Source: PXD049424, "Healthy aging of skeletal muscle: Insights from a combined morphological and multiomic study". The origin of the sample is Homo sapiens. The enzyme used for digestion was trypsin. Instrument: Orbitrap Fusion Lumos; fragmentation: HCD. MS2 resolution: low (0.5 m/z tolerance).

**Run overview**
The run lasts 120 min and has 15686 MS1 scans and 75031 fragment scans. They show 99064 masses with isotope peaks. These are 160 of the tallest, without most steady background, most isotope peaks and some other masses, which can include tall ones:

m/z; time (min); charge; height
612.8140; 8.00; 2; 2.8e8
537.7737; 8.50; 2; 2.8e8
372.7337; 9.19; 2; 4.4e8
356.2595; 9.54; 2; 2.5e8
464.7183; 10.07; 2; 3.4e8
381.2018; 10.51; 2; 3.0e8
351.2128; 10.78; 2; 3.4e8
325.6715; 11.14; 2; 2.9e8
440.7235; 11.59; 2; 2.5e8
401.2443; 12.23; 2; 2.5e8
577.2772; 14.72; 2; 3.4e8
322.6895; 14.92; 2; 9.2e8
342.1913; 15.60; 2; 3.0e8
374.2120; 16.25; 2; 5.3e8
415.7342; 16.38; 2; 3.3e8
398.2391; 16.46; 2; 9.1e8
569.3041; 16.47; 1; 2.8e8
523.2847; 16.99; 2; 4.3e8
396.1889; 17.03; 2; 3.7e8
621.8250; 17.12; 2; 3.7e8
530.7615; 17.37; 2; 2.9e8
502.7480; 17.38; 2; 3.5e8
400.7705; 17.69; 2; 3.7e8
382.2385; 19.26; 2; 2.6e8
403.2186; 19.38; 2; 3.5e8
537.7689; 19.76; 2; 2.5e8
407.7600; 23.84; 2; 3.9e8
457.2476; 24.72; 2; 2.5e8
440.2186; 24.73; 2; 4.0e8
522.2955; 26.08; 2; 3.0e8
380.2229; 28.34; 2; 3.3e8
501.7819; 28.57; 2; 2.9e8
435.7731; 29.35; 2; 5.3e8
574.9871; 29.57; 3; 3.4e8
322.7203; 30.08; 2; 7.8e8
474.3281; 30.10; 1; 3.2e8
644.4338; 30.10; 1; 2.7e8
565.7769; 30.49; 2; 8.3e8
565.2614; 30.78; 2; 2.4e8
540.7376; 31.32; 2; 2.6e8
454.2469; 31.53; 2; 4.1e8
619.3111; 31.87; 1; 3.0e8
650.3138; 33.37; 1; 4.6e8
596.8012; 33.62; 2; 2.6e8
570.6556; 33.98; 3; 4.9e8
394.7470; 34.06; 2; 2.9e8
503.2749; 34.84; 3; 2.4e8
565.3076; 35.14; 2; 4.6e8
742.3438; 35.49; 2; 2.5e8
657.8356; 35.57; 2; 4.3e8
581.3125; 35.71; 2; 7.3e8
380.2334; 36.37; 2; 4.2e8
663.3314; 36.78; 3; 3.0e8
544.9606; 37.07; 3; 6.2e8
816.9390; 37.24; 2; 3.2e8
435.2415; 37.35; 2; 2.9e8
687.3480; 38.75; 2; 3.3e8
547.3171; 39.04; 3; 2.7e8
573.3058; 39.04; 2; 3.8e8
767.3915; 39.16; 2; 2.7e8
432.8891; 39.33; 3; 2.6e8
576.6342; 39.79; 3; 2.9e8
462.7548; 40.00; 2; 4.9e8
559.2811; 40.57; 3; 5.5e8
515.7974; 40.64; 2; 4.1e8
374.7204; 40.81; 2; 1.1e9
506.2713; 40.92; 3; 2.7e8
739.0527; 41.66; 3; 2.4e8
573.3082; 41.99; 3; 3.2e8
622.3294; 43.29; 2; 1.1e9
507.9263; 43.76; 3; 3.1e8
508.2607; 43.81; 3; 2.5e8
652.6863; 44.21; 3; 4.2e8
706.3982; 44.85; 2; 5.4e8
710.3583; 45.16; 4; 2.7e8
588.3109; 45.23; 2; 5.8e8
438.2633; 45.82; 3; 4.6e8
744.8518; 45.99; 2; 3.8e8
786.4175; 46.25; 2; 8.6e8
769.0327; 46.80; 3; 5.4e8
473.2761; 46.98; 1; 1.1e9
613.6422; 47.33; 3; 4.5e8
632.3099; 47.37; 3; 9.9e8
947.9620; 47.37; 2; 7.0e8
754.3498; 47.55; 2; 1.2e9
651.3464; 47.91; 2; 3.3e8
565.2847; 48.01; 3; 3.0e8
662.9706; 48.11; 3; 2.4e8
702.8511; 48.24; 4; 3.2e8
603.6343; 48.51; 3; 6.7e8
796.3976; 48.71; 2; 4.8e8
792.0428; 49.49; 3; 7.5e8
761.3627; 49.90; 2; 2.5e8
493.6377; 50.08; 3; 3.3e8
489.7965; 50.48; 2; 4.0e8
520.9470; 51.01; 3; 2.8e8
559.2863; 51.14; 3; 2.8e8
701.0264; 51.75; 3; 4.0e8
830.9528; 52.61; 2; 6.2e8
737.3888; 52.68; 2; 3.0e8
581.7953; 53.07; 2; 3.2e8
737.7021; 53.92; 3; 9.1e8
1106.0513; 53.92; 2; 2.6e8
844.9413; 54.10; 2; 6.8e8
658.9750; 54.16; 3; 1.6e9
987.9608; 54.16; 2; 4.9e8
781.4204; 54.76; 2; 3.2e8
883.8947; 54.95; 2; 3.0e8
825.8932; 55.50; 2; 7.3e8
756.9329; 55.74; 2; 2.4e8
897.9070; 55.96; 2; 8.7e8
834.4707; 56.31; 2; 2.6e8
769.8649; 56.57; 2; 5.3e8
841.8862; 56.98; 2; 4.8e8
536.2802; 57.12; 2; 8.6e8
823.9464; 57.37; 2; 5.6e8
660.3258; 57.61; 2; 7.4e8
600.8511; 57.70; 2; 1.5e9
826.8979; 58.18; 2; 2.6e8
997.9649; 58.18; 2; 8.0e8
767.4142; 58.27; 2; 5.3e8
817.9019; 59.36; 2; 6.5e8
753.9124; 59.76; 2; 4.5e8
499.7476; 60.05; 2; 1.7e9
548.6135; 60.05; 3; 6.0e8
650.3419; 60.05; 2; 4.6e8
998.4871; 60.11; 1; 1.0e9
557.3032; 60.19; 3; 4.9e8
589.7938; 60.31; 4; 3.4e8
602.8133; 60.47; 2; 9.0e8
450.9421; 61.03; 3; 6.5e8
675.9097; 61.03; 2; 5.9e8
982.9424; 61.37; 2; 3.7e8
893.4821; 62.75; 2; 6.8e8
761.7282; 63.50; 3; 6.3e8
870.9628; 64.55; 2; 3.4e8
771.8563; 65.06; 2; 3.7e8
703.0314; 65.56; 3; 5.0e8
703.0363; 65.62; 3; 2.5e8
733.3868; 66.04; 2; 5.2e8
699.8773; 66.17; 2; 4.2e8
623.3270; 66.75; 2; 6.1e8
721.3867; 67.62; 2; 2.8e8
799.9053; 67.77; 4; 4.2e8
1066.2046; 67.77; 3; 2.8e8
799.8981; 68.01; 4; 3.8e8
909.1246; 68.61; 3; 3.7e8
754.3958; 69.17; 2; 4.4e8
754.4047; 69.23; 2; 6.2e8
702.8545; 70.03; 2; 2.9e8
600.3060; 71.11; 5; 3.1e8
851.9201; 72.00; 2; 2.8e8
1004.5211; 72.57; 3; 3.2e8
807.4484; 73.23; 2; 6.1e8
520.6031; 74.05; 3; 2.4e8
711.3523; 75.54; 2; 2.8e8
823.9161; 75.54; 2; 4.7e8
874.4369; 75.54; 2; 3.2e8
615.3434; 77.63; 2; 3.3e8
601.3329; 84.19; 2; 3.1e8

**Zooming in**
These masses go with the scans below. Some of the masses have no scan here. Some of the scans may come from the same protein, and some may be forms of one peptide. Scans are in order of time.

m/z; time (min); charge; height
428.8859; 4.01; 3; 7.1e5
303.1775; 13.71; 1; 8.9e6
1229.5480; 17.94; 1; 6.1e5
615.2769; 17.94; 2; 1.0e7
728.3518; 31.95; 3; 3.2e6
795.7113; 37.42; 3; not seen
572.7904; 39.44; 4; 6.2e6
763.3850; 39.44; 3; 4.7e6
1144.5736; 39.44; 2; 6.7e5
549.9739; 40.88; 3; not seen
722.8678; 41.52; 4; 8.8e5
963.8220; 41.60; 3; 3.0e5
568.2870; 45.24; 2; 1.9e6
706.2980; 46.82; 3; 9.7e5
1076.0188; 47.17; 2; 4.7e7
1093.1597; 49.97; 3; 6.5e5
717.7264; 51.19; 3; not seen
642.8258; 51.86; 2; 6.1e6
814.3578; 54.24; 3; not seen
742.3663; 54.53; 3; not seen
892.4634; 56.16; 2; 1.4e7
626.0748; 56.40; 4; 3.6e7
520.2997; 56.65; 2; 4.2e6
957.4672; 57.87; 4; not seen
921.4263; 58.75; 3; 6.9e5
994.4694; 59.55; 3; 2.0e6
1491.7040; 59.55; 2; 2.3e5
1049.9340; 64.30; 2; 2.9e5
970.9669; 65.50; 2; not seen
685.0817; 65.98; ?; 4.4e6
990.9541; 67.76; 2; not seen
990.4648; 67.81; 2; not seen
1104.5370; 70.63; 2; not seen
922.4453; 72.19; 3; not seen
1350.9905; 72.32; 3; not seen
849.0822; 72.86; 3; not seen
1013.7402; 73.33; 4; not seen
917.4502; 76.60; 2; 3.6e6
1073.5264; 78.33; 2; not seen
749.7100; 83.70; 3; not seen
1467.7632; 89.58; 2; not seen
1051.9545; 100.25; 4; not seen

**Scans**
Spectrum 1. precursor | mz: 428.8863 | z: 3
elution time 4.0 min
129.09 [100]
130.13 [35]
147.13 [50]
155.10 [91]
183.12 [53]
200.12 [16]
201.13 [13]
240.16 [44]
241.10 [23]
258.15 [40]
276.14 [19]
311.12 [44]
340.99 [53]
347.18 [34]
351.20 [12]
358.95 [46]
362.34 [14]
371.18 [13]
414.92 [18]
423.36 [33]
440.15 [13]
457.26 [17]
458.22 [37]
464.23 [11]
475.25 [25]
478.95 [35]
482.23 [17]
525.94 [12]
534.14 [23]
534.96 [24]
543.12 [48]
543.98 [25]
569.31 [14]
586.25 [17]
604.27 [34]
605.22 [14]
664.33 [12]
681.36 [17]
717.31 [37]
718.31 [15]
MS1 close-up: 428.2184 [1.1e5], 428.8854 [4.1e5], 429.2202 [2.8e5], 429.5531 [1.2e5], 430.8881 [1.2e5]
Peak assignments: 147.13 is y_1 +K, 183.12 is y_3²⁺ +AF, 681.36 is y_6 +MGQ, 340.99 is y_6²⁺, 414.92 is y_7²⁺ +F, 478.95 is y_8²⁺ +Q, 457.26 is b_4, 604.27 is b_5 +F, 129.09 is y_1-H2O, 347.18 is y_3-H2O, 475.25 is y_4-H2O, 664.33 is y_6-NH3, 311.12 is b_3-H2O, 440.15 is b_4-NH3, 276.14 is y_2-H2O or y_5²⁺, 605.22 is b_5 isotope
Shortlist:
1) TNLQFMGQAFK: 98%

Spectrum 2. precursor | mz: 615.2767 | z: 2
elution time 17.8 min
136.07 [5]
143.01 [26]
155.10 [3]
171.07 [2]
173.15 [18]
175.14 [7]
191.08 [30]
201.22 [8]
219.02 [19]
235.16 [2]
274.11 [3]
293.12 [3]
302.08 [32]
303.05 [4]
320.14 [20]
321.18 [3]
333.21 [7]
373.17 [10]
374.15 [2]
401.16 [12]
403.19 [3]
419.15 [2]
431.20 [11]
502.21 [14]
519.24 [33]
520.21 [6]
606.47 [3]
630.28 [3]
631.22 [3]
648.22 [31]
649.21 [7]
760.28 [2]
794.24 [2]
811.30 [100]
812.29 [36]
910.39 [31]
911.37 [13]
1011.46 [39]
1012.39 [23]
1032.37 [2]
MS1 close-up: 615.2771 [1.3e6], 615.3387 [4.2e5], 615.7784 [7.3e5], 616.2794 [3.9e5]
Peak assignments: 175.14 is y_1 +R, 333.21 is y_3 +SA, 519.24 is y_5 +GE, 648.22 is y_6 +E, 811.30 is y_7 +Y, 910.39 is y_8 +V, 1011.46 is y_9 +T, 219.02 is b_2 +SM, 320.14 is b_3 +T, 419.15 is b_4 +V, 502.21 is y_5-NH3, 630.28 is y_6-H2O, 794.24 is y_7-NH3, 302.08 is b_3-H2O, 401.16 is b_4-H2O, 191.08 is a_2, 606.47 is precursor-H2O²⁺, 136.07 is Y immonium, 520.21 is y_5 isotope, 649.21 is y_6 isotope, 812.29 is y_7 isotope, 911.37 is y_8 isotope, 1012.39 is y_9 isotope
Shortlist:
1) SMTVYEGESAR: 99%

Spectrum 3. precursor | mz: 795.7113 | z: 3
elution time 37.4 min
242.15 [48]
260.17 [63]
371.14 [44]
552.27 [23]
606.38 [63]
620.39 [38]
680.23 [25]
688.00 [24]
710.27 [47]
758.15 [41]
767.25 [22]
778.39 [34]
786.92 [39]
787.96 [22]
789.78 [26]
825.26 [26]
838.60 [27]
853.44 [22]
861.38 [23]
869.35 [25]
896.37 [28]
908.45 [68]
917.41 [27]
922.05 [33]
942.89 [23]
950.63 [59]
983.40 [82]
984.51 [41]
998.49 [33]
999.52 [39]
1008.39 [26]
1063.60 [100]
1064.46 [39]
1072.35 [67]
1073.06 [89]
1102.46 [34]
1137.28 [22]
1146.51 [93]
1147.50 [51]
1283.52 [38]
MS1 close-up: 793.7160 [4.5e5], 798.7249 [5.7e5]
Peak assignments: 260.17 is y_2 +LK, 552.27 is y_4 +YE, 710.27 is y_6 +GT, 825.26 is y_7 +D, 896.37 is y_8 +A, 983.40 is y_9 +S, 1146.51 is y_10 +Y, 1283.52 is y_11 +H, 853.44 is y_14²⁺ +FQF, 922.05 is y_15²⁺ +H, 950.63 is y_16²⁺ +G, 1008.39 is y_17²⁺ +N[Deamidated], 1072.35 is y_18²⁺ +E, 758.15 is y_19³⁺ +K, 242.15 is b_2 +LK, 371.14 is b_3 +E, 680.23 is b_6 +N[Deamidated]GH, 1102.46 is b_9 +FQF, 620.39 is b_10²⁺ +H, 838.60 is b_14²⁺, 917.41 is b_16²⁺ +GT, 1063.60 is b_18²⁺ +YE, 908.45 is b_16-H2O²⁺, 789.78 is precursor-H2O³⁺, 984.51 is y_9 isotope, 1147.50 is y_10 isotope
Shortlist:
1) LKEN[Deamidated]GHFQFHYSADGTYELK: 95%

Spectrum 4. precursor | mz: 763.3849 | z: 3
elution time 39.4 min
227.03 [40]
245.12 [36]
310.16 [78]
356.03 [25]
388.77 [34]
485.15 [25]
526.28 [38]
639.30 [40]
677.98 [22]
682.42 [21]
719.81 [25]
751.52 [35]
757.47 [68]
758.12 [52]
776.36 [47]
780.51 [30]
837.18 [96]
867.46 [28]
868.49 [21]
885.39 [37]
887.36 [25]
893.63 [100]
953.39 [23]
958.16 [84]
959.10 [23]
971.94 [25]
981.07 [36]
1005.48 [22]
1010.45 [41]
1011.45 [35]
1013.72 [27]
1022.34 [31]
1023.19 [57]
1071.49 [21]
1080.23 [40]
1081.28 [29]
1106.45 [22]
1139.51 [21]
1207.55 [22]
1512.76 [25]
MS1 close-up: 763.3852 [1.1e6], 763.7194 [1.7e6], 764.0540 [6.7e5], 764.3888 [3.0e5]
Peak assignments: 310.16 is y_2 +YK, 526.28 is y_4 +SE, 639.30 is y_5 +L, 776.36 is y_6 +H, 388.77 is y_6²⁺, 1005.48 is y_8 +TQ, 1106.45 is y_9 +T, 1207.55 is y_10 +T, 780.51 is y_13²⁺ +RPV, 837.18 is y_14²⁺ +L, 893.63 is y_15²⁺ +L, 958.16 is y_16²⁺ +E, 1022.34 is y_17²⁺ +E, 682.42 is y_17³⁺, 1080.23 is y_18²⁺ +D, 245.12 is b_2 +ED, 885.39 is b_7, 1512.76 is b_13, 887.36 is y_7-NH3, 1013.72 is y_17-H2O²⁺, 227.03 is b_2-H2O, 356.03 is b_3-H2O, 485.15 is b_4-H2O, 867.46 is b_7-H2O, 981.07 is b_17-H2O²⁺
Shortlist:
1) EDEELLRPVTTTQHLSEYK: 99%

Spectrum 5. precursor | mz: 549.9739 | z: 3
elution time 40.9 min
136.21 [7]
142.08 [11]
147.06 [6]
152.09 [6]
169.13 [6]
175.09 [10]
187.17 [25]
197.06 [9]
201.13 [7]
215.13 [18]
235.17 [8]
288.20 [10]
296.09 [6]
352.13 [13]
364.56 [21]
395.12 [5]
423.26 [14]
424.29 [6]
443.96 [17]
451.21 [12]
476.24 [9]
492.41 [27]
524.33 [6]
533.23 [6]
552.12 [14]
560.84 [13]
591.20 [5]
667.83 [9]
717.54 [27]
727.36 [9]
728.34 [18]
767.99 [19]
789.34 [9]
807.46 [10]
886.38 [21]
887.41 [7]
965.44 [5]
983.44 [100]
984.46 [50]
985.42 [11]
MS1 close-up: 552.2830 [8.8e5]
Peak assignments: 175.09 is y_1 +R, 288.20 is y_2 +L, 476.24 is y_4 +ST, 591.20 is y_5 +D, 789.34 is y_7 +PT, 395.12 is y_7²⁺, 886.38 is y_8 +P, 443.96 is y_8²⁺, 983.44 is y_9 +P, 492.41 is y_9²⁺, 560.84 is y_10²⁺ +H, 667.83 is y_12²⁺ +TL, 717.54 is y_13²⁺ +V, 767.99 is y_14²⁺ +T, 215.13 is b_2 +LT, 965.44 is y_9-H2O, 197.06 is b_2-H2O, 728.34 is b_14-H2O²⁺, 187.17 is a_2, 887.41 is y_8 isotope, 984.46 is y_9 isotope
Shortlist:
1) LTVTLHPPPTDSTLR: 99%

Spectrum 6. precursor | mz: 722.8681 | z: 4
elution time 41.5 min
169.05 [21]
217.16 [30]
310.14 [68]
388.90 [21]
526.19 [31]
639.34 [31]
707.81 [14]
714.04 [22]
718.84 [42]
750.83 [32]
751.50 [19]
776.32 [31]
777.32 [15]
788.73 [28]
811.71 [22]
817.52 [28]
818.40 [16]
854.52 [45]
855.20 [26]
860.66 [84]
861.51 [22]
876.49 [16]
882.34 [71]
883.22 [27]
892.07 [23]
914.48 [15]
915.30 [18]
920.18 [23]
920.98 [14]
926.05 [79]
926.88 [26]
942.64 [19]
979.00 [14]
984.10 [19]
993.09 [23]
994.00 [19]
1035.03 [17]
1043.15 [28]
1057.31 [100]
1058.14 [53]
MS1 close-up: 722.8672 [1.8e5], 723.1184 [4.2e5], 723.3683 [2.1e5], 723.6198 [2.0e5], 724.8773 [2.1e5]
Against scan 4, this peptide measures about 600.31 Da heavier. The peaks in common include that scan's y_2, y_4, y_5, y_6 and y_6²⁺. Moved by the same mass, divided by the ion's charge: that scan's y_17³⁺ to 882.34 (y_22³⁺ here).
Peak assignments: 310.14 is y_2 +YK, 526.19 is y_4 +SE, 639.34 is y_5 +L, 776.32 is y_6 +H, 388.90 is y_6²⁺, 882.34 is y_22³⁺, 926.05 is y_23³⁺ +M, 892.07 is b_15²⁺, 942.64 is b_16²⁺ +T, 993.09 is b_17²⁺ +T, 1057.31 is b_18²⁺ +Q, 750.83 is b_19³⁺ +H, 788.73 is b_20³⁺ +L, 860.66 is b_22³⁺ +SE, 984.10 is b_17-H2O²⁺, 217.16 is a_2, 777.32 is y_6 isotope
Shortlist:
1) IMAEREDEELLRPVTTTQHLSEYK: 90%

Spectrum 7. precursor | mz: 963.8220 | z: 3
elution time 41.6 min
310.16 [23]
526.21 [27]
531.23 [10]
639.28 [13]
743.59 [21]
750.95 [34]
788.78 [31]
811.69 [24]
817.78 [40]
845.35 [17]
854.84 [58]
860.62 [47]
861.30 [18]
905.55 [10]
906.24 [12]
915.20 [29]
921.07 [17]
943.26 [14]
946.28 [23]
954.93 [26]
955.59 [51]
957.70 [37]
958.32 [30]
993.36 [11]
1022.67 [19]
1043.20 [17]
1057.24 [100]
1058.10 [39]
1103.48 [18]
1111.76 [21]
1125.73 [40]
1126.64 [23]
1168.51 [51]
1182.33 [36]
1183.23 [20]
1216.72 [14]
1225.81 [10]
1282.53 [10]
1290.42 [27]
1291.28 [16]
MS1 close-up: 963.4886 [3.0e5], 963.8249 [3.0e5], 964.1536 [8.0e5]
Peak assignments: 310.16 is y_2 +YK, 526.21 is y_4 +SE, 639.28 is y_5 +L, 958.32 is y_16²⁺, 1022.67 is y_17²⁺ +E, 845.35 is b_7, 1103.48 is b_9 +EE, 743.59 is b_12²⁺ +LLR, 993.36 is b_17²⁺, 1057.24 is b_18²⁺ +Q, 1125.73 is b_19²⁺ +H, 750.95 is b_19³⁺, 1182.33 is b_20²⁺ +L, 788.78 is b_20³⁺, 1225.81 is b_21²⁺ +S, 817.78 is b_21³⁺, 1290.42 is b_22²⁺ +E, 860.62 is b_22³⁺, 1216.72 is b_10 or b_21-H2O²⁺, 957.70 is precursor-H2O³⁺
Shortlist:
1) IMAEREDEELLRPVTTTQHLSEYK with an M+1 precursor: 90%

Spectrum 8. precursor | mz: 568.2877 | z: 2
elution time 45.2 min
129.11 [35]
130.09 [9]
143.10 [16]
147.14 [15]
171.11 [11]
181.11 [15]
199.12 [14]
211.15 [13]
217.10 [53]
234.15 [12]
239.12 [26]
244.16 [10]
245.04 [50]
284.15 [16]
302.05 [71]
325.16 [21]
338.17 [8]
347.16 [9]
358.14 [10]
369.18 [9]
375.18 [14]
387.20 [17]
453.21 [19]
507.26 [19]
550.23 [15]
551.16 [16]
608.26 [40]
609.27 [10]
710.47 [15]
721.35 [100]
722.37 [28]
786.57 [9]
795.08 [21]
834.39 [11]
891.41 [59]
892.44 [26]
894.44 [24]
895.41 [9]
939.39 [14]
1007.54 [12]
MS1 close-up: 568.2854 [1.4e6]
Peak assignments: 147.14 is y_1 +K, 234.15 is y_2 +S, 347.16 is y_3 +I, 507.26 is y_4 +C[Carbamidomethyl], 608.26 is y_5 +T, 721.35 is y_6 +L, 834.39 is y_7 +I, 891.41 is y_8 +G, 245.04 is b_2 +DE, 302.05 is b_3 +G, 129.11 is y_1-H2O, 284.15 is b_3-H2O, 217.10 is a_2, 387.20 is a_4, 609.27 is y_5 isotope, 722.37 is y_6 isotope, 892.44 is y_8 isotope
Shortlist:
1) DEGILTC[Carbamidomethyl]ISK: 99%

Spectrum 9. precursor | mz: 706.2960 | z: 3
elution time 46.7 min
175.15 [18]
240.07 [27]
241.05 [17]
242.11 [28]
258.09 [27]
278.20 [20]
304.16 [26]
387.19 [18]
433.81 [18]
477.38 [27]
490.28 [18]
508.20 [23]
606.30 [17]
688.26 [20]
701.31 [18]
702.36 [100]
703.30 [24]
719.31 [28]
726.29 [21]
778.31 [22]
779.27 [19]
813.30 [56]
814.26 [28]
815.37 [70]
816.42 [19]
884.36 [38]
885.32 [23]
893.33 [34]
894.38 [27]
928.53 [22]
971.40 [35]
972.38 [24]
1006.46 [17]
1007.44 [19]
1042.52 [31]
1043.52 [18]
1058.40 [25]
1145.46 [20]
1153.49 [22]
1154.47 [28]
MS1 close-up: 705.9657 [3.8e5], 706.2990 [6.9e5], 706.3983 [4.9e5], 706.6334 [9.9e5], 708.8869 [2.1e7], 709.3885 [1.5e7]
Peak assignments: 278.20 is y_2 +MK, 508.20 is y_4 +TE, 726.29 is y_6 +SM, 813.30 is y_7 +S, 258.09 is b_2 +QE, 490.28 is y_4-H2O, 240.07 is b_2-H2O, 719.31 is b_7-H2O, 884.36 is y_8 or b_8, 971.40 is y_9 or b_9, 1058.40 is y_10 or b_10, 1145.46 is y_11 or b_11, 814.26 is y_7 isotope
Shortlist:
1) QEASFSSFSSSSASSMTEMK with an M+1 precursor: 80%
2) Q[Deamidated]EASFSSFSSSSASSMTEMK: 10%
Deamidation and a 13C precursor both add about 1 Da.

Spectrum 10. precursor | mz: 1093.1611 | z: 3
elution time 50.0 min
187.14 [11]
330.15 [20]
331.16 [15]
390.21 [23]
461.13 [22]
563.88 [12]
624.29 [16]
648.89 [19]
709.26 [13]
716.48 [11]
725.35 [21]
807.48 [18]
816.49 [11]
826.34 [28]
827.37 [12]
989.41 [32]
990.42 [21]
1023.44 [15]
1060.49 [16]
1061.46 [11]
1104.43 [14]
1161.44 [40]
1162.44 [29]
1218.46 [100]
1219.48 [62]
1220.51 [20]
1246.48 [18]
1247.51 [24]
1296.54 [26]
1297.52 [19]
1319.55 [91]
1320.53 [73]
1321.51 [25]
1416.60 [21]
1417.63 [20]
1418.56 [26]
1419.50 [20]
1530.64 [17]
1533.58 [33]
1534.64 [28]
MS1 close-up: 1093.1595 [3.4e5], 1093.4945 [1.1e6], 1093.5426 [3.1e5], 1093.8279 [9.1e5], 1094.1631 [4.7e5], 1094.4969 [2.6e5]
Peak assignments: 390.21 is y_3 +SQR, 461.13 is y_4 +A, 624.29 is y_5 +Y, 725.35 is y_6 +T, 826.34 is y_7 +T, 989.41 is y_8 +Y, 1104.43 is y_9 +D, 1161.44 is y_10 +G, 1218.46 is y_11 +G, 1319.55 is y_12 +T, 1418.56 is y_13 +V, 1533.58 is y_14 +D, 709.26 is b_6, 1023.44 is b_9 +KGE, 1296.54 is b_12 +ASD, 648.89 is b_12²⁺, 1530.64 is b_14 +YA, 816.49 is b_15²⁺ +T, 807.48 is b_15-H2O²⁺, 827.37 is y_7 isotope, 990.42 is y_8 isotope, 1162.44 is y_10 isotope, 1219.48 is y_11 isotope, 1297.52 is b_12 isotope, 1320.53 is y_12 isotope, 1419.50 is y_13 isotope, 1534.64 is y_14 isotope
Shortlist:
1) AVC[Carbamidomethyl]TNYKGEASDYATLDVTGGDYTTYASQR: 99%

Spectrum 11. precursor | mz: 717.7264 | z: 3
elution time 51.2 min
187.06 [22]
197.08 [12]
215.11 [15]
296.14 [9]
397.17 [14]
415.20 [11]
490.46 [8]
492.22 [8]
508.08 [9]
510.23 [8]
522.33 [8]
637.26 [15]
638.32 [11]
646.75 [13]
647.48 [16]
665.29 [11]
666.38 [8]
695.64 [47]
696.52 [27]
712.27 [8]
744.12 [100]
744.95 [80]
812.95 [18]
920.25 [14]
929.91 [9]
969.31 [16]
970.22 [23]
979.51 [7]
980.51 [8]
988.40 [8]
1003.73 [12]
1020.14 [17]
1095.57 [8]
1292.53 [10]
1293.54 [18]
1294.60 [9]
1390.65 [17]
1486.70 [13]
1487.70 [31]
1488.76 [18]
Compared with scan 5, this peptide measures about 503.26 Da heavier. Shared peaks include scan 5's b_2. Shifted by that mass, divided by the ion's charge: scan 5's y_4 to 979.51 (y_8 here), y_7 to 1292.53 (y_11 here), y_7²⁺ to 646.75 (y_11²⁺ here), y_8²⁺ to 695.64 (y_12²⁺ here), y_9 to 1486.70 (y_13 here).
Peak assignments: 522.33 is y_4, 979.51 is y_8, 1292.53 is y_11 +PTD, 646.75 is y_11²⁺, 695.64 is y_12²⁺ +P, 1486.70 is y_13 +P, 744.12 is y_13²⁺, 969.31 is y_17²⁺, 215.11 is b_2 +LT, 415.20 is b_4 +VT, 665.29 is b_6 +LH, 929.91 is b_17²⁺, 197.08 is b_2-H2O, 296.14 is b_3-H2O, 397.17 is b_4-H2O, 510.23 is b_5-H2O, 187.06 is a_2, 637.26 is a_6
Shortlist:
1) LTVTLHPPPTDSTLRPMFK: 90%

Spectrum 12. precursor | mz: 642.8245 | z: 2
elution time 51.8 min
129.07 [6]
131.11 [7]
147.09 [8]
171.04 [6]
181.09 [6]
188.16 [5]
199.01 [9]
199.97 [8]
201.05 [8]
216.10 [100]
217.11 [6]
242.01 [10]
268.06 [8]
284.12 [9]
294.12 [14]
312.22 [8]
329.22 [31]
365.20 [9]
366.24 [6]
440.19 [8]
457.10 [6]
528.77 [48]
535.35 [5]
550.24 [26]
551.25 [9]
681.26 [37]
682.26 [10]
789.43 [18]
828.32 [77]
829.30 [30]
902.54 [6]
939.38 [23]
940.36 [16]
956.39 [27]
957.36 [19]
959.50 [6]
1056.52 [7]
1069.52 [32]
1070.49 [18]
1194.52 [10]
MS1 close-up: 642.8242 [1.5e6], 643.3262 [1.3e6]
The same neutral mass as scan 1, at another charge, but 48 min later. Recurring here: scan 1's b_4, y_1 and y_6.
Peak assignments: 147.09 is y_1 +K, 294.12 is y_2 +F, 365.20 is y_3 +A, 550.24 is y_5 +GQ, 681.26 is y_6 +M, 828.32 is y_7 +F, 956.39 is y_8 +Q, 1069.52 is y_9 +L, 535.35 is y_9²⁺, 216.10 is b_2 +TN, 329.22 is b_3 +L, 457.10 is b_4 +Q, 129.07 is y_1-H2O, 939.38 is y_8-NH3, 199.01 is b_2-NH3, 312.22 is b_3-NH3, 440.19 is b_4-NH3, 902.54 is b_8-H2O, 188.16 is a_2, 551.25 is y_5 isotope, 682.26 is y_6 isotope, 829.30 is y_7 isotope, 940.36 is y_8-NH3 isotope, 957.36 is y_8 isotope, 1070.49 is y_9 isotope
Shortlist:
1) TNLQFMGQAFK: 99%

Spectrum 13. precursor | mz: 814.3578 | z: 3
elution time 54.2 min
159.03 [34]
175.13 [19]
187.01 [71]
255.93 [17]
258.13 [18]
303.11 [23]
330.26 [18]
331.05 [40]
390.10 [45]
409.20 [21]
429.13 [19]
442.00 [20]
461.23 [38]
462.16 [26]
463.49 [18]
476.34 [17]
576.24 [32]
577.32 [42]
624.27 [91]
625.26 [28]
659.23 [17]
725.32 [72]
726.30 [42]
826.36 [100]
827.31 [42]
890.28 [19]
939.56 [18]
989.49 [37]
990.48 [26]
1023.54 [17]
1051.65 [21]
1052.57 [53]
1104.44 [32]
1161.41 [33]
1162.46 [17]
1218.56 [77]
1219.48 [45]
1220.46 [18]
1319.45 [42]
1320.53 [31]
Relative to scan 10, the neutral mass is about 836.41 Da lighter. Recurring here: scan 10's y_5, y_6, y_7, y_8, y_9, y_10, y_11 and y_12. Moved by the same mass: that scan's b_9 to 187.01 (b_2 here).
Peak assignments: 175.13 is y_1 +R, 303.11 is y_2 +Q, 390.10 is y_3 +S, 461.23 is y_4 +A, 624.27 is y_5 +Y, 725.32 is y_6 +T, 826.36 is y_7 +T, 989.49 is y_8 +Y, 1104.44 is y_9 +D, 1161.41 is y_10 +G, 1218.56 is y_11 +G, 1319.45 is y_12 +T, 187.01 is b_2 +GE, 258.13 is b_3 +A, 1023.54 is b_10, 890.28 is b_9-H2O, 159.03 is a_2, 625.26 is y_5 isotope, 726.30 is y_6 isotope, 827.31 is y_7 isotope, 990.48 is y_8 isotope, 1162.46 is y_10 isotope, 1219.48 is y_11 isotope, 1320.53 is y_12 isotope
Shortlist:
1) GEASDYATLDVTGGDYTTYASQR: 90%

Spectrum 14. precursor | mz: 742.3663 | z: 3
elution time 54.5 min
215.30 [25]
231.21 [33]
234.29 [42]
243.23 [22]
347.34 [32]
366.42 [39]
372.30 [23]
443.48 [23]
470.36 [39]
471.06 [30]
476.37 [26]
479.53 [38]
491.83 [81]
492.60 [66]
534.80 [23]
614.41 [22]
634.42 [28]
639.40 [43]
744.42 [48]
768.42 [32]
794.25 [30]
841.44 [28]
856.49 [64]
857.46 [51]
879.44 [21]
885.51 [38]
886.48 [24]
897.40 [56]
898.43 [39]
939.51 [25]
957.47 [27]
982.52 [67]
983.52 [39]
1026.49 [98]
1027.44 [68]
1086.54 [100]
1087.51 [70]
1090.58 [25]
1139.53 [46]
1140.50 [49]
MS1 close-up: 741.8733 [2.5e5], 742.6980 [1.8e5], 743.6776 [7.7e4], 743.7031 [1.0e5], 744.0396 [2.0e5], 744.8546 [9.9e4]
Peak assignments: 234.29 is y_2 +SK, 347.34 is y_3 +I, 476.37 is y_4 +E, 639.40 is y_5 +Y, 768.42 is y_6 +E, 897.40 is y_7 +E, 1026.49 is y_8 +E, 1139.53 is y_9 +I, 614.41 is b_5, 372.30 is b_6²⁺ +E, 856.49 is b_7 +I, 957.47 is b_8 +T, 479.53 is b_8²⁺, 1086.54 is b_9 +E, 794.25 is b_13²⁺, 879.44 is y_7-H2O, 939.51 is b_8-H2O, 534.80 is b_9-H2O²⁺, 898.43 is y_7 isotope, 1027.44 is y_8 isotope, 1087.51 is b_9 isotope
Shortlist:
1) QREVTEITEIEEEYEISK: 99%

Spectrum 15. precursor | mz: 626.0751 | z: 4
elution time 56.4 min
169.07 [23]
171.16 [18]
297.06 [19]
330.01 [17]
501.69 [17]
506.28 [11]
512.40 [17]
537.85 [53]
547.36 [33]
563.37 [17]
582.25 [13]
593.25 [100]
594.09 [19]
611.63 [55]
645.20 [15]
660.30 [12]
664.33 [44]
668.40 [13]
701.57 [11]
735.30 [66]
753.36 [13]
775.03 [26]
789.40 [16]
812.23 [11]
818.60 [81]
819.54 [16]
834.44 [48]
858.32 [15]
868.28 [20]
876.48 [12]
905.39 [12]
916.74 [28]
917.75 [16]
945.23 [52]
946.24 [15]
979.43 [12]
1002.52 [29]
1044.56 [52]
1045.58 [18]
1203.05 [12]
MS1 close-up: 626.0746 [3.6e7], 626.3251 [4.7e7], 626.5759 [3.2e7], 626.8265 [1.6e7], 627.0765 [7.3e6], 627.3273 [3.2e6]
Peak assignments: 812.23 is y_8, 775.03 is y_15²⁺, 818.60 is y_16²⁺ +S, 868.28 is y_17²⁺ +V, 916.74 is y_18²⁺ +P, 611.63 is y_18³⁺, 945.23 is y_19²⁺ +G, 668.40 is y_20³⁺ +I, 171.16 is b_2 +VA
Shortlist:
1) VASIEIGPVSGQIMHAVGEEGGHVK: 90%

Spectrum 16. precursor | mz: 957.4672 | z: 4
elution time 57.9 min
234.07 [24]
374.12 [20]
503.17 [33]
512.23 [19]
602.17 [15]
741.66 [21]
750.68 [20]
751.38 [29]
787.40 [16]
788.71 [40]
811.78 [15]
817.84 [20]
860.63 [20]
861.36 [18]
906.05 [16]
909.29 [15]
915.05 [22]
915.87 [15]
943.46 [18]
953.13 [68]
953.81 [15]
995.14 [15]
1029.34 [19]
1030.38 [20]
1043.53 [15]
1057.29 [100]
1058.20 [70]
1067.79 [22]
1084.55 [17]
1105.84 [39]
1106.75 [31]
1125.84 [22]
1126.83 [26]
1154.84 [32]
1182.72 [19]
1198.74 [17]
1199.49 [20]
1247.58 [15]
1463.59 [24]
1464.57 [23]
Peak assignments: 234.07 is y_2 +SK, 512.23 is y_4 +FM, 1084.55 is y_9, 1247.58 is y_10 +Y, 1463.59 is y_12 +SE, 602.17 is b_5, 943.46 is b_16²⁺, 1057.29 is b_18²⁺ +TQ, 1125.84 is b_19²⁺ +H, 751.38 is b_19³⁺, 1182.72 is b_20²⁺ +L, 817.84 is b_21³⁺ +S, 1067.79 is b_27³⁺, 1105.84 is b_28³⁺ +D, 1154.84 is b_29³⁺ +F, 1198.74 is b_30³⁺ +M, 1199.49 is b_10-H2O, 788.71 is b_20³⁺ or y_13²⁺, 953.13 is precursor-H2O⁴⁺, 1464.57 is y_12 isotope
Shortlist:
1) IMAER[Deamidated]EDEELLRPVTTTQHLSEYKSELDFMSK: 25%
2) IMAEREDEELLRPVTTTQ[Deamidated]HLSEYKSELDFMSK: 10%
These differ only in where the modification sits.

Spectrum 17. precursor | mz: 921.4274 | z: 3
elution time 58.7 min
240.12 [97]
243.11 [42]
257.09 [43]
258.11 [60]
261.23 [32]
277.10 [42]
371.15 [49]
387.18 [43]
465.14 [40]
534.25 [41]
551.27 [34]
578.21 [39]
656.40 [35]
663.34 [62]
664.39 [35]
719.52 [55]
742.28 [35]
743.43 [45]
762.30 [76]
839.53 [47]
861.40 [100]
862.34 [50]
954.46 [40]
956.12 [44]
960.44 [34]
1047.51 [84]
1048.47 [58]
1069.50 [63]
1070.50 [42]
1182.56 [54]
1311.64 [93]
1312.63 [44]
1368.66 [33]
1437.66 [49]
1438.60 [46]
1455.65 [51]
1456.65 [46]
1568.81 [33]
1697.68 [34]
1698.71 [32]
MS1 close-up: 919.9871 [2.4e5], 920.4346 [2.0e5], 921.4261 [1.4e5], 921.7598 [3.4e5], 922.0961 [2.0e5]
Peak assignments: 534.25 is y_5, 663.34 is y_6 +E, 762.30 is y_7 +V, 861.40 is y_8 +V, 960.44 is y_9 +V, 1047.51 is y_10 +S, 465.14 is b_4, 578.21 is b_5 +I, 664.39 is y_6 isotope, 862.34 is y_8 isotope, 1048.47 is y_10 isotope
Shortlist:
1) STFEISSVQASDEGNYSVVVENSEGK: 90%

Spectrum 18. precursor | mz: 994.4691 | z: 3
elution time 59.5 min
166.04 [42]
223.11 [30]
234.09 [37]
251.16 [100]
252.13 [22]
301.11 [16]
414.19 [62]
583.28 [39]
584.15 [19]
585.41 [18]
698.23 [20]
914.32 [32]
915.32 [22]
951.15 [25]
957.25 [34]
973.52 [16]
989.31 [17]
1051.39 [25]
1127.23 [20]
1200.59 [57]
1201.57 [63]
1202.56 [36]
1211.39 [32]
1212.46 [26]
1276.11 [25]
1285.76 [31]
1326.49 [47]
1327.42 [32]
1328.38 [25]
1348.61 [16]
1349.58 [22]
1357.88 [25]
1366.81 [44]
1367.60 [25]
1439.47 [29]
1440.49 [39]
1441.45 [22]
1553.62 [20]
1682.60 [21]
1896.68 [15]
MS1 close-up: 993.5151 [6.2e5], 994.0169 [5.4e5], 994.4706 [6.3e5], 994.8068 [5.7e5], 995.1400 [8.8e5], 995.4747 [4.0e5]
Peak assignments: 583.28 is y_5, 698.23 is y_6 +D, 914.32 is y_8 +TD, 1051.39 is y_9 +H, 1211.39 is y_10 +C[Carbamidomethyl], 1326.49 is y_11 +D, 1439.47 is y_12 +L, 251.16 is b_2 +IH, 414.19 is b_3 +Y, 973.52 is b_9, 585.41 is b_11-H2O²⁺, 223.11 is a_2, 584.15 is y_5 isotope, 915.32 is y_8 isotope, 1212.46 is y_10 isotope, 1327.42 is y_11 isotope
Shortlist:
1) IHYTNTSGVLTLEILDC[Carbamidomethyl]HTDDSGTYR: 90%

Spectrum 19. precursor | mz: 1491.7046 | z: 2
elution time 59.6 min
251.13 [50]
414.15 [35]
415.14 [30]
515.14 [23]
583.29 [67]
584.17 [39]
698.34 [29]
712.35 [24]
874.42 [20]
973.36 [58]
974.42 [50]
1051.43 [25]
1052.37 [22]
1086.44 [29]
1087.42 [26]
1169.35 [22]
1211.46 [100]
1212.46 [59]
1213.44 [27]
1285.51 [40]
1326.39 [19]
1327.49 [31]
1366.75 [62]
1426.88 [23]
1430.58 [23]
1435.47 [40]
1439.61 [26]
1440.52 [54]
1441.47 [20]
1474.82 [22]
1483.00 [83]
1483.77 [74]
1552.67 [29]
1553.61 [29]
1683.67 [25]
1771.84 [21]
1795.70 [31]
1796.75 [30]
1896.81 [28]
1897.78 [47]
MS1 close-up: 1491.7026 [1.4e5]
Peak assignments: 583.29 is y_5, 698.34 is y_6 +D, 1051.43 is y_9 +HTD, 1211.46 is y_10 +C[Carbamidomethyl], 1326.39 is y_11 +D, 1439.61 is y_12 +L, 1552.67 is y_13 +I, 251.13 is b_2 +IH, 414.15 is b_3 +Y, 515.14 is b_4 +T, 874.42 is b_8, 973.36 is b_9 +V, 1086.44 is b_10 +L, 712.35 is b_6-H2O, 1483.00 is precursor-NH3²⁺, 1212.46 is y_10 isotope, 1553.61 is y_13 isotope
Shortlist:
1) IHYTNTSGVLTLEILDC[Carbamidomethyl]HTDDSGTYR with an M+1 precursor: 85%
2) IHYTN[Deamidated]TSGVLTLEILDC[Carbamidomethyl]HTDDSGTYR: 10%
Deamidation and a 13C precursor both add about 1 Da.

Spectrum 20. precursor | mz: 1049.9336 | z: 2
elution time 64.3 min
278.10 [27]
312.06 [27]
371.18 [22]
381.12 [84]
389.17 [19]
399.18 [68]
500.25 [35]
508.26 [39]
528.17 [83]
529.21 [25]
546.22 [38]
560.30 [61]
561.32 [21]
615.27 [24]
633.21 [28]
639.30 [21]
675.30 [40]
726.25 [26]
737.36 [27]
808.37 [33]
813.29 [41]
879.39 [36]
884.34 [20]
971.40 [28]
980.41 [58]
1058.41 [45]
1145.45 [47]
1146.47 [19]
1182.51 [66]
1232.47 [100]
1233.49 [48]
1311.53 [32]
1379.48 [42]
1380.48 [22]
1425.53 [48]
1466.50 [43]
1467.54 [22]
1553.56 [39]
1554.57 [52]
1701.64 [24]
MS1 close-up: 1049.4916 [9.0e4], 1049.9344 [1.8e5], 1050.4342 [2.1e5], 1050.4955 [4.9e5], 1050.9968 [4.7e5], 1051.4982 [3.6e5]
Peak assignments: 278.10 is y_2 +MK, 508.26 is y_4 +TE, 639.30 is y_5 +M, 726.25 is y_6 +S, 813.29 is y_7 +S, 884.34 is y_8 +A, 971.40 is y_9 +S, 1058.41 is y_10 +S, 1145.45 is y_11 +S, 1232.47 is y_12 +S, 1379.48 is y_13 +F, 1466.50 is y_14 +S, 1553.56 is y_15 +S, 312.06 is b_3 +[Gln->pyro-Glu]-QEA, 399.18 is b_4 +S, 546.22 is b_5 +F, 633.21 is b_6 +S, 389.17 is y_3-H2O, 381.12 is b_4-H2O, 528.17 is b_5-H2O, 615.27 is b_6-H2O, 371.18 is a_4, 1146.47 is y_11 isotope, 1233.49 is y_12 isotope, 1380.48 is y_13 isotope, 1467.54 is y_14 isotope
Shortlist:
1) [Gln->pyro-Glu]-QEASFSSFSSSSASSMTEMK: 99%

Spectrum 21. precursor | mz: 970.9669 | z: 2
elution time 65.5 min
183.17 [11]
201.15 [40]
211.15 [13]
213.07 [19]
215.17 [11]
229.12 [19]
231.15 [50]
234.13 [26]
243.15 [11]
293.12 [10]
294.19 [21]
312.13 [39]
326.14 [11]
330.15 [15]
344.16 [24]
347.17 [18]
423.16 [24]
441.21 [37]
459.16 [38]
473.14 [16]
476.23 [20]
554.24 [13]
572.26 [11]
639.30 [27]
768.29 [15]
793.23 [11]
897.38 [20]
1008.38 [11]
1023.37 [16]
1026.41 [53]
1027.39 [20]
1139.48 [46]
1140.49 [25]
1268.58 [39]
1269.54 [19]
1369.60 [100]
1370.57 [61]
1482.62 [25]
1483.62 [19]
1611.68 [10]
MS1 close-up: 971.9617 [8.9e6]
Against scan 14, this peptide measures about 284.16 Da lighter. The peaks in common include scan 14's y_2, y_3, y_4, y_5, y_6, y_7, y_8 and y_9. Moved by the same mass: scan 14's b_5 to 330.15 (b_3 here), b_7 to 572.26 (b_5 here).
Peak assignments: 234.13 is y_2 +SK, 347.17 is y_3 +I, 476.23 is y_4 +E, 639.30 is y_5 +Y, 768.29 is y_6 +E, 897.38 is y_7 +E, 1026.41 is y_8 +E, 1139.48 is y_9 +I, 1268.58 is y_10 +E, 1369.60 is y_11 +T, 1482.62 is y_12 +I, 1611.68 is y_13 +E, 229.12 is b_2 +EV, 330.15 is b_3 +T, 459.16 is b_4 +E, 572.26 is b_5 +I, 1008.38 is y_8-H2O, 211.15 is b_2-H2O, 312.13 is b_3-H2O, 441.21 is b_4-H2O, 554.24 is b_5-H2O, 201.15 is a_2, 1027.39 is y_8 isotope, 1140.49 is y_9 isotope, 1269.54 is y_10 isotope, 1370.57 is y_11 isotope, 1483.62 is y_12 isotope
Shortlist:
1) EVTEITEIEEEYEISK: 99%

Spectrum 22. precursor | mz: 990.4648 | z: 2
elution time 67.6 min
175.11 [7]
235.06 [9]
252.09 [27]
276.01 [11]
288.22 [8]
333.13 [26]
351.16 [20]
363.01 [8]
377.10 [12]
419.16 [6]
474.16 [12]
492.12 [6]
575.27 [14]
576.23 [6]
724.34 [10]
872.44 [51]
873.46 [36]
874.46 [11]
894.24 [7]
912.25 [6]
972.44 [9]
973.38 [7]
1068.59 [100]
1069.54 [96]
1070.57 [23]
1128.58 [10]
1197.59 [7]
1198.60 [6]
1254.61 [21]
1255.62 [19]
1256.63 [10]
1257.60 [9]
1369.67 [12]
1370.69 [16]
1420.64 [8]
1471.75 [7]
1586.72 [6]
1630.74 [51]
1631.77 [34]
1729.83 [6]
Peak assignments: 175.11 is y_1 +R, 288.22 is y_2 +L, 474.16 is y_3 +W, 575.27 is y_4 +T, 872.44 is y_7 +PTV, 1068.59 is y_9 +PV, 1197.59 is y_10 +E, 1254.61 is y_11 +G, 1369.67 is y_12 +D, 235.06 is b_2 +FS, 912.25 is b_8, 377.10 is b_3-H2O, 492.12 is b_4-H2O, 894.24 is b_8-H2O, 576.23 is y_4 isotope, 873.46 is y_7 isotope, 1198.60 is y_10 isotope, 1255.62 is y_11 isotope
Shortlist:
1) FSC[Carbamidomethyl]DTDGEPVPTVTWLR: 99%

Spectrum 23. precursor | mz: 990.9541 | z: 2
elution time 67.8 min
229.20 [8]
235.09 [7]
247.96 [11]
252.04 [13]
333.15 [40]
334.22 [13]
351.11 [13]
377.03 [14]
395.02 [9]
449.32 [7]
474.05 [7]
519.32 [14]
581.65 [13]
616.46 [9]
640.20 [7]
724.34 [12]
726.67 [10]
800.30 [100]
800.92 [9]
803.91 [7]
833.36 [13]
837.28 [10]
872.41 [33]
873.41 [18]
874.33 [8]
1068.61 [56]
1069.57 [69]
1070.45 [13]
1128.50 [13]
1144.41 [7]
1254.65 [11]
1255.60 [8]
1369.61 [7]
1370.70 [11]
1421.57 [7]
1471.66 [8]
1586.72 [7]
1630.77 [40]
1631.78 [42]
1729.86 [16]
Peak assignments: nothing assigned
Shortlist: no confident match

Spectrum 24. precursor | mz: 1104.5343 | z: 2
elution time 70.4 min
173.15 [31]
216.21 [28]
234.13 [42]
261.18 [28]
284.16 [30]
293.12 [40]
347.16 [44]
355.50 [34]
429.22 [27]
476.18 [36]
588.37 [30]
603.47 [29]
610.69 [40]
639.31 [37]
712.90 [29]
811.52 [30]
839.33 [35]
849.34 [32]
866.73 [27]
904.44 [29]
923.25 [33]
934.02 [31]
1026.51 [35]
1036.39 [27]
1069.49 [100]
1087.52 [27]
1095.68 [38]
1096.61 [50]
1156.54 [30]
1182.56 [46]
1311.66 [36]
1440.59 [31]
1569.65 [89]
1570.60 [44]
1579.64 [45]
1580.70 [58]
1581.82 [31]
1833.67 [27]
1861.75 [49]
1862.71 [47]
Compared with scan 14, the neutral mass is about 17.02 Da lighter. The peaks in common include scan 14's y_2, y_3, y_4, y_5 and y_8. Shifted by that mass: that scan's b_7 to 839.33, b_9 to 1069.49.
Peak assignments: 234.13 is y_2 +SK, 347.16 is y_3 +I, 476.18 is y_4 +E, 639.31 is y_5 +Y, 1026.51 is y_8 +EEE, 839.33 is b_7, 1069.49 is b_9 +TE, 1182.56 is b_10 +I, 1311.66 is b_11 +E, 1440.59 is b_12 +E, 1569.65 is b_13 +E, 866.73 is b_14²⁺ +Y, 1861.75 is b_15 +E, 216.21 is y_2-H2O, 811.52 is a_7, 1095.68 is precursor-H2O²⁺, 1570.60 is b_13 isotope, 1862.71 is b_15 isotope
Shortlist:
1) [Gln->pyro-Glu]-QREVTEITEIEEEYEISK: 99%

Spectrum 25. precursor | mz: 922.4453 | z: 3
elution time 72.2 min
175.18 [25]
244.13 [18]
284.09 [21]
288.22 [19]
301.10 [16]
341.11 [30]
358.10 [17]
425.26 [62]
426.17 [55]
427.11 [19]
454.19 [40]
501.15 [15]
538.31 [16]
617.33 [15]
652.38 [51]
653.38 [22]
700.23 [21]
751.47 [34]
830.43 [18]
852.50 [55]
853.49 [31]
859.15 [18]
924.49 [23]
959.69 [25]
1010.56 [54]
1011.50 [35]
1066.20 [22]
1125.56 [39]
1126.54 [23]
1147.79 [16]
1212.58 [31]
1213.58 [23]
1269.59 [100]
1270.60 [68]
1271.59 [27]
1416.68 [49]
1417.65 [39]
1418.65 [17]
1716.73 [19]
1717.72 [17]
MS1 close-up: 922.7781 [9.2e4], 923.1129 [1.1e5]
Peak assignments: 175.18 is y_1 +R, 288.22 is y_2 +I, 425.26 is y_3 +H, 538.31 is y_4 +I, 653.38 is y_5 +N[Deamidated], 853.49 is y_7 +TV, 924.49 is y_8 +A, 1011.50 is y_9 +S, 1126.54 is y_10 +D, 1213.58 is y_11 +S, 1270.60 is y_12 +G, 859.15 is y_16²⁺, 959.69 is y_18²⁺ +SL, 1147.79 is y_21²⁺ +YTL, 244.13 is b_2 +QD, 301.10 is b_3 +G, 358.10 is b_4 +G, 700.23 is y_13-H2O²⁺, 284.09 is b_3-NH3, 341.11 is b_4-NH3, 454.19 is b_5-NH3, 830.43 is b_8-H2O, 1271.59 is y_12 isotope
Shortlist:
1) QDGGLYTLSLGNEFGSDSATVN[Deamidated]IHIR: 25%
2) QDGGLYTLSLGN[Deamidated]EFGSDSATVNIHIR: 20%
3) QDGGLYTLSLGNEFGSDSATVNIHIR with an M+1 precursor: 10%

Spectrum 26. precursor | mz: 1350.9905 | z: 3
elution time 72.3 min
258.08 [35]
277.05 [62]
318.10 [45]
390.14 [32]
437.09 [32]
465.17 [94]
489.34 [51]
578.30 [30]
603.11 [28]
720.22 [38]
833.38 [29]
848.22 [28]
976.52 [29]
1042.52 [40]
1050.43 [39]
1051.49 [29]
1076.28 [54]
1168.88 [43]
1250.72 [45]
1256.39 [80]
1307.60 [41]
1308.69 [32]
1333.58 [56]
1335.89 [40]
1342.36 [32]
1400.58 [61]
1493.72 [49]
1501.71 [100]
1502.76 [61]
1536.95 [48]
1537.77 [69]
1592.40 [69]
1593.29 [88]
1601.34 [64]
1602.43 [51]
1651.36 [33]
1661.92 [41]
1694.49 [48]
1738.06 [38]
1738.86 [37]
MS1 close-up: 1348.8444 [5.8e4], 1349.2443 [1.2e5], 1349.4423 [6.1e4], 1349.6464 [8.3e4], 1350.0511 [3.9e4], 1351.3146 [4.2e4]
Peak assignments: 489.34 is y_4, 1307.60 is y_11, 976.52 is y_17²⁺, 1168.88 is y_21²⁺, 1335.89 is y_24²⁺ +GNY, 1400.58 is y_25²⁺ +E, 465.17 is b_4, 578.30 is b_5 +I, 1601.34 is b_30²⁺, 258.08 is y_2-NH3, 318.10 is b_3-H2O, 833.38 is b_8-H2O or y_7-NH3, 1536.95 is y_28²⁺ or b_29²⁺
Shortlist:
1) STFEISSVQASDEGNYSVVVENSEGKQEAEFTLTIQK: 90%

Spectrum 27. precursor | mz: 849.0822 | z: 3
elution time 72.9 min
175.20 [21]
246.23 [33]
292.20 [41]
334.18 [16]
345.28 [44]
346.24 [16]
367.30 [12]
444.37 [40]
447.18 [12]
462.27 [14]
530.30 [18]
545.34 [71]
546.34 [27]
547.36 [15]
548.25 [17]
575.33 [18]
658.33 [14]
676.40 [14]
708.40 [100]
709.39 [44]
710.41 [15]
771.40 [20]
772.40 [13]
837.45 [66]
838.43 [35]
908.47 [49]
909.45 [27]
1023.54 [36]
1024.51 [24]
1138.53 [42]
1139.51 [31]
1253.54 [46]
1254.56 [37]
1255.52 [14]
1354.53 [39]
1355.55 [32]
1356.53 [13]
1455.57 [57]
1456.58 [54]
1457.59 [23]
Peak assignments: 175.20 is y_1 +R, 246.23 is y_2 +A, 345.28 is y_3 +V, 444.37 is y_4 +V, 545.34 is y_5 +T, 708.40 is y_6 +Y, 837.45 is y_7 +E, 908.47 is y_8 +A, 1023.54 is y_9 +D, 1138.53 is y_10 +D, 1253.54 is y_11 +D, 1354.53 is y_12 +T, 1455.57 is y_13 +T, 334.18 is b_3 +GLY, 462.27 is b_4 +Q, 575.33 is b_5 +L, 676.40 is b_6 +T, 658.33 is b_6-H2O, 771.40 is b_7-H2O, 546.34 is y_5 isotope, 709.39 is y_6 isotope, 838.43 is y_7 isotope, 909.45 is y_8 isotope, 1024.51 is y_9 isotope, 1139.51 is y_10 isotope, 1254.56 is y_11 isotope, 1355.55 is y_12 isotope, 1456.58 is y_13 isotope
Shortlist:
1) GLYQLTIN[Deamidated]SVTTDDDAEYTVVAR: 85%

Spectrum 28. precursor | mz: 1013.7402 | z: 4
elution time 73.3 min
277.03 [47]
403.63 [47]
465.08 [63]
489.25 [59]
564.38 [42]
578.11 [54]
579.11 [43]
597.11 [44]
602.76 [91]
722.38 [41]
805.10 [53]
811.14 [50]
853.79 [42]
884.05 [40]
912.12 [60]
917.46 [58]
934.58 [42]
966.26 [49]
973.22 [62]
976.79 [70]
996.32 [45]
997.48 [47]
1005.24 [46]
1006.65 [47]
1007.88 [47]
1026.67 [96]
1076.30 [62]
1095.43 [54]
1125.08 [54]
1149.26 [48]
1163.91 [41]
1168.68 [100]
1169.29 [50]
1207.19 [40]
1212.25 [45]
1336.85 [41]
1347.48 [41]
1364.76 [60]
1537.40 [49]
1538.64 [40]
Peak assignments: 489.25 is y_4, 912.12 is y_16²⁺, 1125.08 is y_20²⁺, 1168.68 is y_21²⁺ +S, 465.08 is b_4, 578.11 is b_5 +I
Shortlist:
1) STFEISSVQASDEGNYSVVVENSEGKQEAEFTLTIQK with an M+1 precursor: 55%
2) STFEISSVQASDEGNYSVVVEN[Deamidated]SEGKQEAEFTLTIQK: 15%
3) STFEISSVQASDEGNYSVVVENSEGKQ[Deamidated]EAEFTLTIQK: 10%

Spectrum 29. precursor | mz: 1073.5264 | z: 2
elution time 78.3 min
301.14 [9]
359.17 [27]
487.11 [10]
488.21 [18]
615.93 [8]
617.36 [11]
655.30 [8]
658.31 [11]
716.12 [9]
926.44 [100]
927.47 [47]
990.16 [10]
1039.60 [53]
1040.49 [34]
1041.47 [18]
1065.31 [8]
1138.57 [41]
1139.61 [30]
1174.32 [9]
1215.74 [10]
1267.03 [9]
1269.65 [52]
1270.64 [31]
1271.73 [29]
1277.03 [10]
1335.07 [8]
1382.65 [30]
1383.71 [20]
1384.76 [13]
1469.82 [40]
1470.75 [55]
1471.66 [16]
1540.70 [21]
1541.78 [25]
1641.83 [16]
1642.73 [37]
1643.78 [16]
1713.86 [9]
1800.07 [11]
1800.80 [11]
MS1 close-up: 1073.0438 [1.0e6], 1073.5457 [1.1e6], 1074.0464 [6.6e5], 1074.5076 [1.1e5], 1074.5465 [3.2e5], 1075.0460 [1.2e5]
Peak assignments: 359.17 is y_3 +PSR, 488.21 is y_4 +E, 617.36 is y_5 +E, 926.44 is y_8 +PLV, 1039.60 is y_9 +L, 1138.57 is y_10 +V, 1269.65 is y_11 +M, 1382.65 is y_12 +L, 1469.82 is y_13 +S, 1540.70 is y_14 +A, 1641.83 is y_15 +T, 1800.07 is y_17 +SA, 487.11 is b_5-H2O, 1065.31 is precursor-NH3²⁺, 927.47 is y_8 isotope, 1040.49 is y_9 isotope, 1139.61 is y_10 isotope, 1270.64 is y_11 isotope, 1383.71 is y_12 isotope, 1541.78 is y_14 isotope
Shortlist:
1) GQ[Deamidated]C[Carbamidomethyl]SATASLMVLPLVEEPSR: 80%

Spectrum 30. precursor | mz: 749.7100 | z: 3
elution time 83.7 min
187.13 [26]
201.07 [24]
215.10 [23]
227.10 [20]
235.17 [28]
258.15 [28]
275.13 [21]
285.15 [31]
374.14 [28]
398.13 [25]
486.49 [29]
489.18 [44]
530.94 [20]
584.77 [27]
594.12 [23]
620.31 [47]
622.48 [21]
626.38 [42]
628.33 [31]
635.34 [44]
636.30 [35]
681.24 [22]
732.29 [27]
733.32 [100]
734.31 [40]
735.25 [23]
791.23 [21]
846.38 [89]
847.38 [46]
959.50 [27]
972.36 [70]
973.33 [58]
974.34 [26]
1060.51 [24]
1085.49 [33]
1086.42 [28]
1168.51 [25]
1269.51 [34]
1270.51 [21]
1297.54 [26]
Peak assignments: 275.13 is y_2 +QK, 374.14 is y_3 +V, 489.18 is y_4 +D, 620.31 is y_5 +M, 733.32 is y_6 +I, 846.38 is y_7 +I, 959.50 is y_8 +L, 1060.51 is y_9 +T, 530.94 is y_9²⁺, 285.15 is b_2 +FH, 398.13 is b_3 +I, 594.12 is b_10²⁺, 258.15 is y_2-NH3, 734.31 is y_6 isotope, 847.38 is y_7 isotope
Shortlist:
1) FHIEN[Deamidated]TDDLTTLIIMDVQK: 45%
2) FHIENTDDLTTLIIMDVQK with an M+1 precursor: 40%

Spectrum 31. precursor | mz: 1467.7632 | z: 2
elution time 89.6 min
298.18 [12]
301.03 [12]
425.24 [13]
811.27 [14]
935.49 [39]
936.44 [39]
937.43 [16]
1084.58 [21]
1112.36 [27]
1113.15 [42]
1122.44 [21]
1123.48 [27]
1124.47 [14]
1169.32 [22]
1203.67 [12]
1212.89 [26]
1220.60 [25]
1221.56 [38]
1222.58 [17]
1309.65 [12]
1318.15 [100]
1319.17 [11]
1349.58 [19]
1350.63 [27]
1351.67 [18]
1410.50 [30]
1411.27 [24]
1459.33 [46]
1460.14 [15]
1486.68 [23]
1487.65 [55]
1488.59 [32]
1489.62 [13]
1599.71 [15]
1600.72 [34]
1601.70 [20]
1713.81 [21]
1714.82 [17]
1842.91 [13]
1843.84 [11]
Peak assignments: 425.24 is y_3 +HIR, 935.49 is y_7, 1220.60 is y_10 +GLD, 1349.58 is y_11 +E, 1486.68 is y_12 +H, 1599.71 is y_13 +I, 1112.36 is y_19²⁺, 301.03 is b_3 +DGQ, 1221.56 is b_12, 1713.81 is b_16, 1222.58 is b_12 isotope, 1714.82 is b_16 isotope
Shortlist:
1) DGQPLSLGPNIEIIHEGLDYYALHIR with an M+1 precursor: 70%
2) DGQPLSLGPN[Deamidated]IEIIHEGLDYYALHIR: 15%
Deamidation and a 13C precursor both add about 1 Da.

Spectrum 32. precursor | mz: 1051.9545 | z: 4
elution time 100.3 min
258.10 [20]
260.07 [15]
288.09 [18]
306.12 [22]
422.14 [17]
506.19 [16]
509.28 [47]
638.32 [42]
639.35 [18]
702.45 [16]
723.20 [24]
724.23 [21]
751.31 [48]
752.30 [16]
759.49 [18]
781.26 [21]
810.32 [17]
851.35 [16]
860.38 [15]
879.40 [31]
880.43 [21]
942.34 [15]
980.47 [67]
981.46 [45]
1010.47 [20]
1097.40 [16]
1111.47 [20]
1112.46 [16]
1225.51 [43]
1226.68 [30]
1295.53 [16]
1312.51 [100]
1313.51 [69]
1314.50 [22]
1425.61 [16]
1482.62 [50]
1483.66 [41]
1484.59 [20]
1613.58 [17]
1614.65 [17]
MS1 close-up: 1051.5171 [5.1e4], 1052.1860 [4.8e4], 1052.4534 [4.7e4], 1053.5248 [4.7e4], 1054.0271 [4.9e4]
Peak assignments: 422.14 is y_4, 509.28 is y_5 +S, 638.32 is y_6 +E, 751.31 is y_7 +L, 879.40 is y_8 +Q, 980.47 is y_9 +T, 1111.47 is y_10 +M, 1225.51 is y_11 +N, 1312.51 is y_12 +S, 1425.61 is y_13 +I, 1482.62 is y_14 +G, 306.12 is b_3 +FAS, 723.20 is b_7, 810.32 is b_8 +S, 1295.53 is y_12-NH3, 288.09 is b_3-H2O, 506.19 is b_5-H2O, 1097.40 is b_11-H2O, 1613.58 is y_15 or b_30²⁺, 639.35 is y_6 isotope, 752.30 is y_7 isotope, 880.43 is y_8 isotope, 981.46 is y_9 isotope, 1112.46 is y_10 isotope, 1226.68 is y_11 isotope, 1313.51 is y_12 isotope, 1483.66 is y_14 isotope
Shortlist:
1) FASMSAQSMSSMQESFVEMSSSSFMGISNMTQLESSTSK: 90%

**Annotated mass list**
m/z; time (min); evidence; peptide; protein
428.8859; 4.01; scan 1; TNLQFMGQAFK; TTN
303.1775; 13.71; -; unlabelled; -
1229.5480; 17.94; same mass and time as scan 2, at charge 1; SMTVYEGESAR; TTN
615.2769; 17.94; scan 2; SMTVYEGESAR; TTN
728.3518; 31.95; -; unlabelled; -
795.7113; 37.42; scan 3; LKEN[Deamidated]GHFQFHYSADGTYELK; TTN
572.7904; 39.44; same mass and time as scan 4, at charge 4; EDEELLRPVTTTQHLSEYK; TTN
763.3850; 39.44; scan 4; EDEELLRPVTTTQHLSEYK; TTN
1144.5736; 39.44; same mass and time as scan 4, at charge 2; EDEELLRPVTTTQHLSEYK; TTN
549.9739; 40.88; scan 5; LTVTLHPPPTDSTLR; TTN
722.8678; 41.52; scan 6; IMAEREDEELLRPVTTTQHLSEYK; TTN
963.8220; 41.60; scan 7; IMAEREDEELLRPVTTTQHLSEYK with an M+1 precursor; TTN
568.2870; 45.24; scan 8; DEGILTC[Carbamidomethyl]ISK; TTN
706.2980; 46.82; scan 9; QEASFSSFSSSSASSMTEMK with an M+1 precursor (uncertain); TTN
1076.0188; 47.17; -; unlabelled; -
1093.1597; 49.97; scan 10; AVC[Carbamidomethyl]TNYKGEASDYATLDVTGGDYTTYASQR; TTN
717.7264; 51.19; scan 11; LTVTLHPPPTDSTLRPMFK; TTN
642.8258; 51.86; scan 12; TNLQFMGQAFK; TTN
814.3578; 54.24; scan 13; GEASDYATLDVTGGDYTTYASQR; TTN
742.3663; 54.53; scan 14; QREVTEITEIEEEYEISK; TTN
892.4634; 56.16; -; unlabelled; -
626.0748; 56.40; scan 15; VASIEIGPVSGQIMHAVGEEGGHVK; TTN
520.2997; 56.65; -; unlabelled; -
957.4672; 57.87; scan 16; IMAER[Deamidated]EDEELLRPVTTTQHLSEYKSELDFMSK (only a guess); TTN, if the peptide is right
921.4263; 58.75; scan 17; STFEISSVQASDEGNYSVVVENSEGK; TTN
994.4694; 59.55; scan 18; IHYTNTSGVLTLEILDC[Carbamidomethyl]HTDDSGTYR; TTN
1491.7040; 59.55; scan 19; IHYTNTSGVLTLEILDC[Carbamidomethyl]HTDDSGTYR with an M+1 precursor; TTN
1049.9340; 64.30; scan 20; [Gln->pyro-Glu]-QEASFSSFSSSSASSMTEMK; TTN
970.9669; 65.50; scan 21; EVTEITEIEEEYEISK; TTN
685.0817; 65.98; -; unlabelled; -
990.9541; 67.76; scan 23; unlabelled; -
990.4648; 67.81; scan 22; FSC[Carbamidomethyl]DTDGEPVPTVTWLR; TTN
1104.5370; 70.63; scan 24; [Gln->pyro-Glu]-QREVTEITEIEEEYEISK; TTN
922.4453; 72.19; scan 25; QDGGLYTLSLGNEFGSDSATVN[Deamidated]IHIR (only a guess); TTN, if the peptide is right
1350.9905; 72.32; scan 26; STFEISSVQASDEGNYSVVVENSEGKQEAEFTLTIQK; TTN
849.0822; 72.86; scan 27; GLYQLTIN[Deamidated]SVTTDDDAEYTVVAR; TTN
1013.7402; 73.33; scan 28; STFEISSVQASDEGNYSVVVENSEGKQEAEFTLTIQK with an M+1 precursor (uncertain); TTN, if the peptide is right
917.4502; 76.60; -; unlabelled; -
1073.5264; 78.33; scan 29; GQ[Deamidated]C[Carbamidomethyl]SATASLMVLPLVEEPSR (uncertain); TTN, if the peptide is right
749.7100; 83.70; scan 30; FHIEN[Deamidated]TDDLTTLIIMDVQK (modification uncertain); TTN
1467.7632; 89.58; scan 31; DGQPLSLGPNIEIIHEGLDYYALHIR with an M+1 precursor (uncertain); TTN
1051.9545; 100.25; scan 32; FASMSAQSMSSMQESFVEMSSSSFMGISNMTQLESSTSK; TTN

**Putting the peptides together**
- Scans 1, 2, 3, 4, 5, 6, 7, 8, 9, 10, 11, 12, 13, 14, 15, 17, 18, 19, 20, 21, 22, 24, 26, 27, 30, 31 and 32: 22 peptides of Titin (TTN, Q8WZ42). These scans cover residues 32489-32513, 32673-32695, 32707-32725, 32758-32783, 33123-33146, 33165-33182, 33347-33402, 33496-33523, 33543-33579, 33685-33704, 33729-33739, 34030-34039, 34187-34245 and 34304-34322 of its 34350 residues. Scans 16, 25, 28 and 29 may belong here too.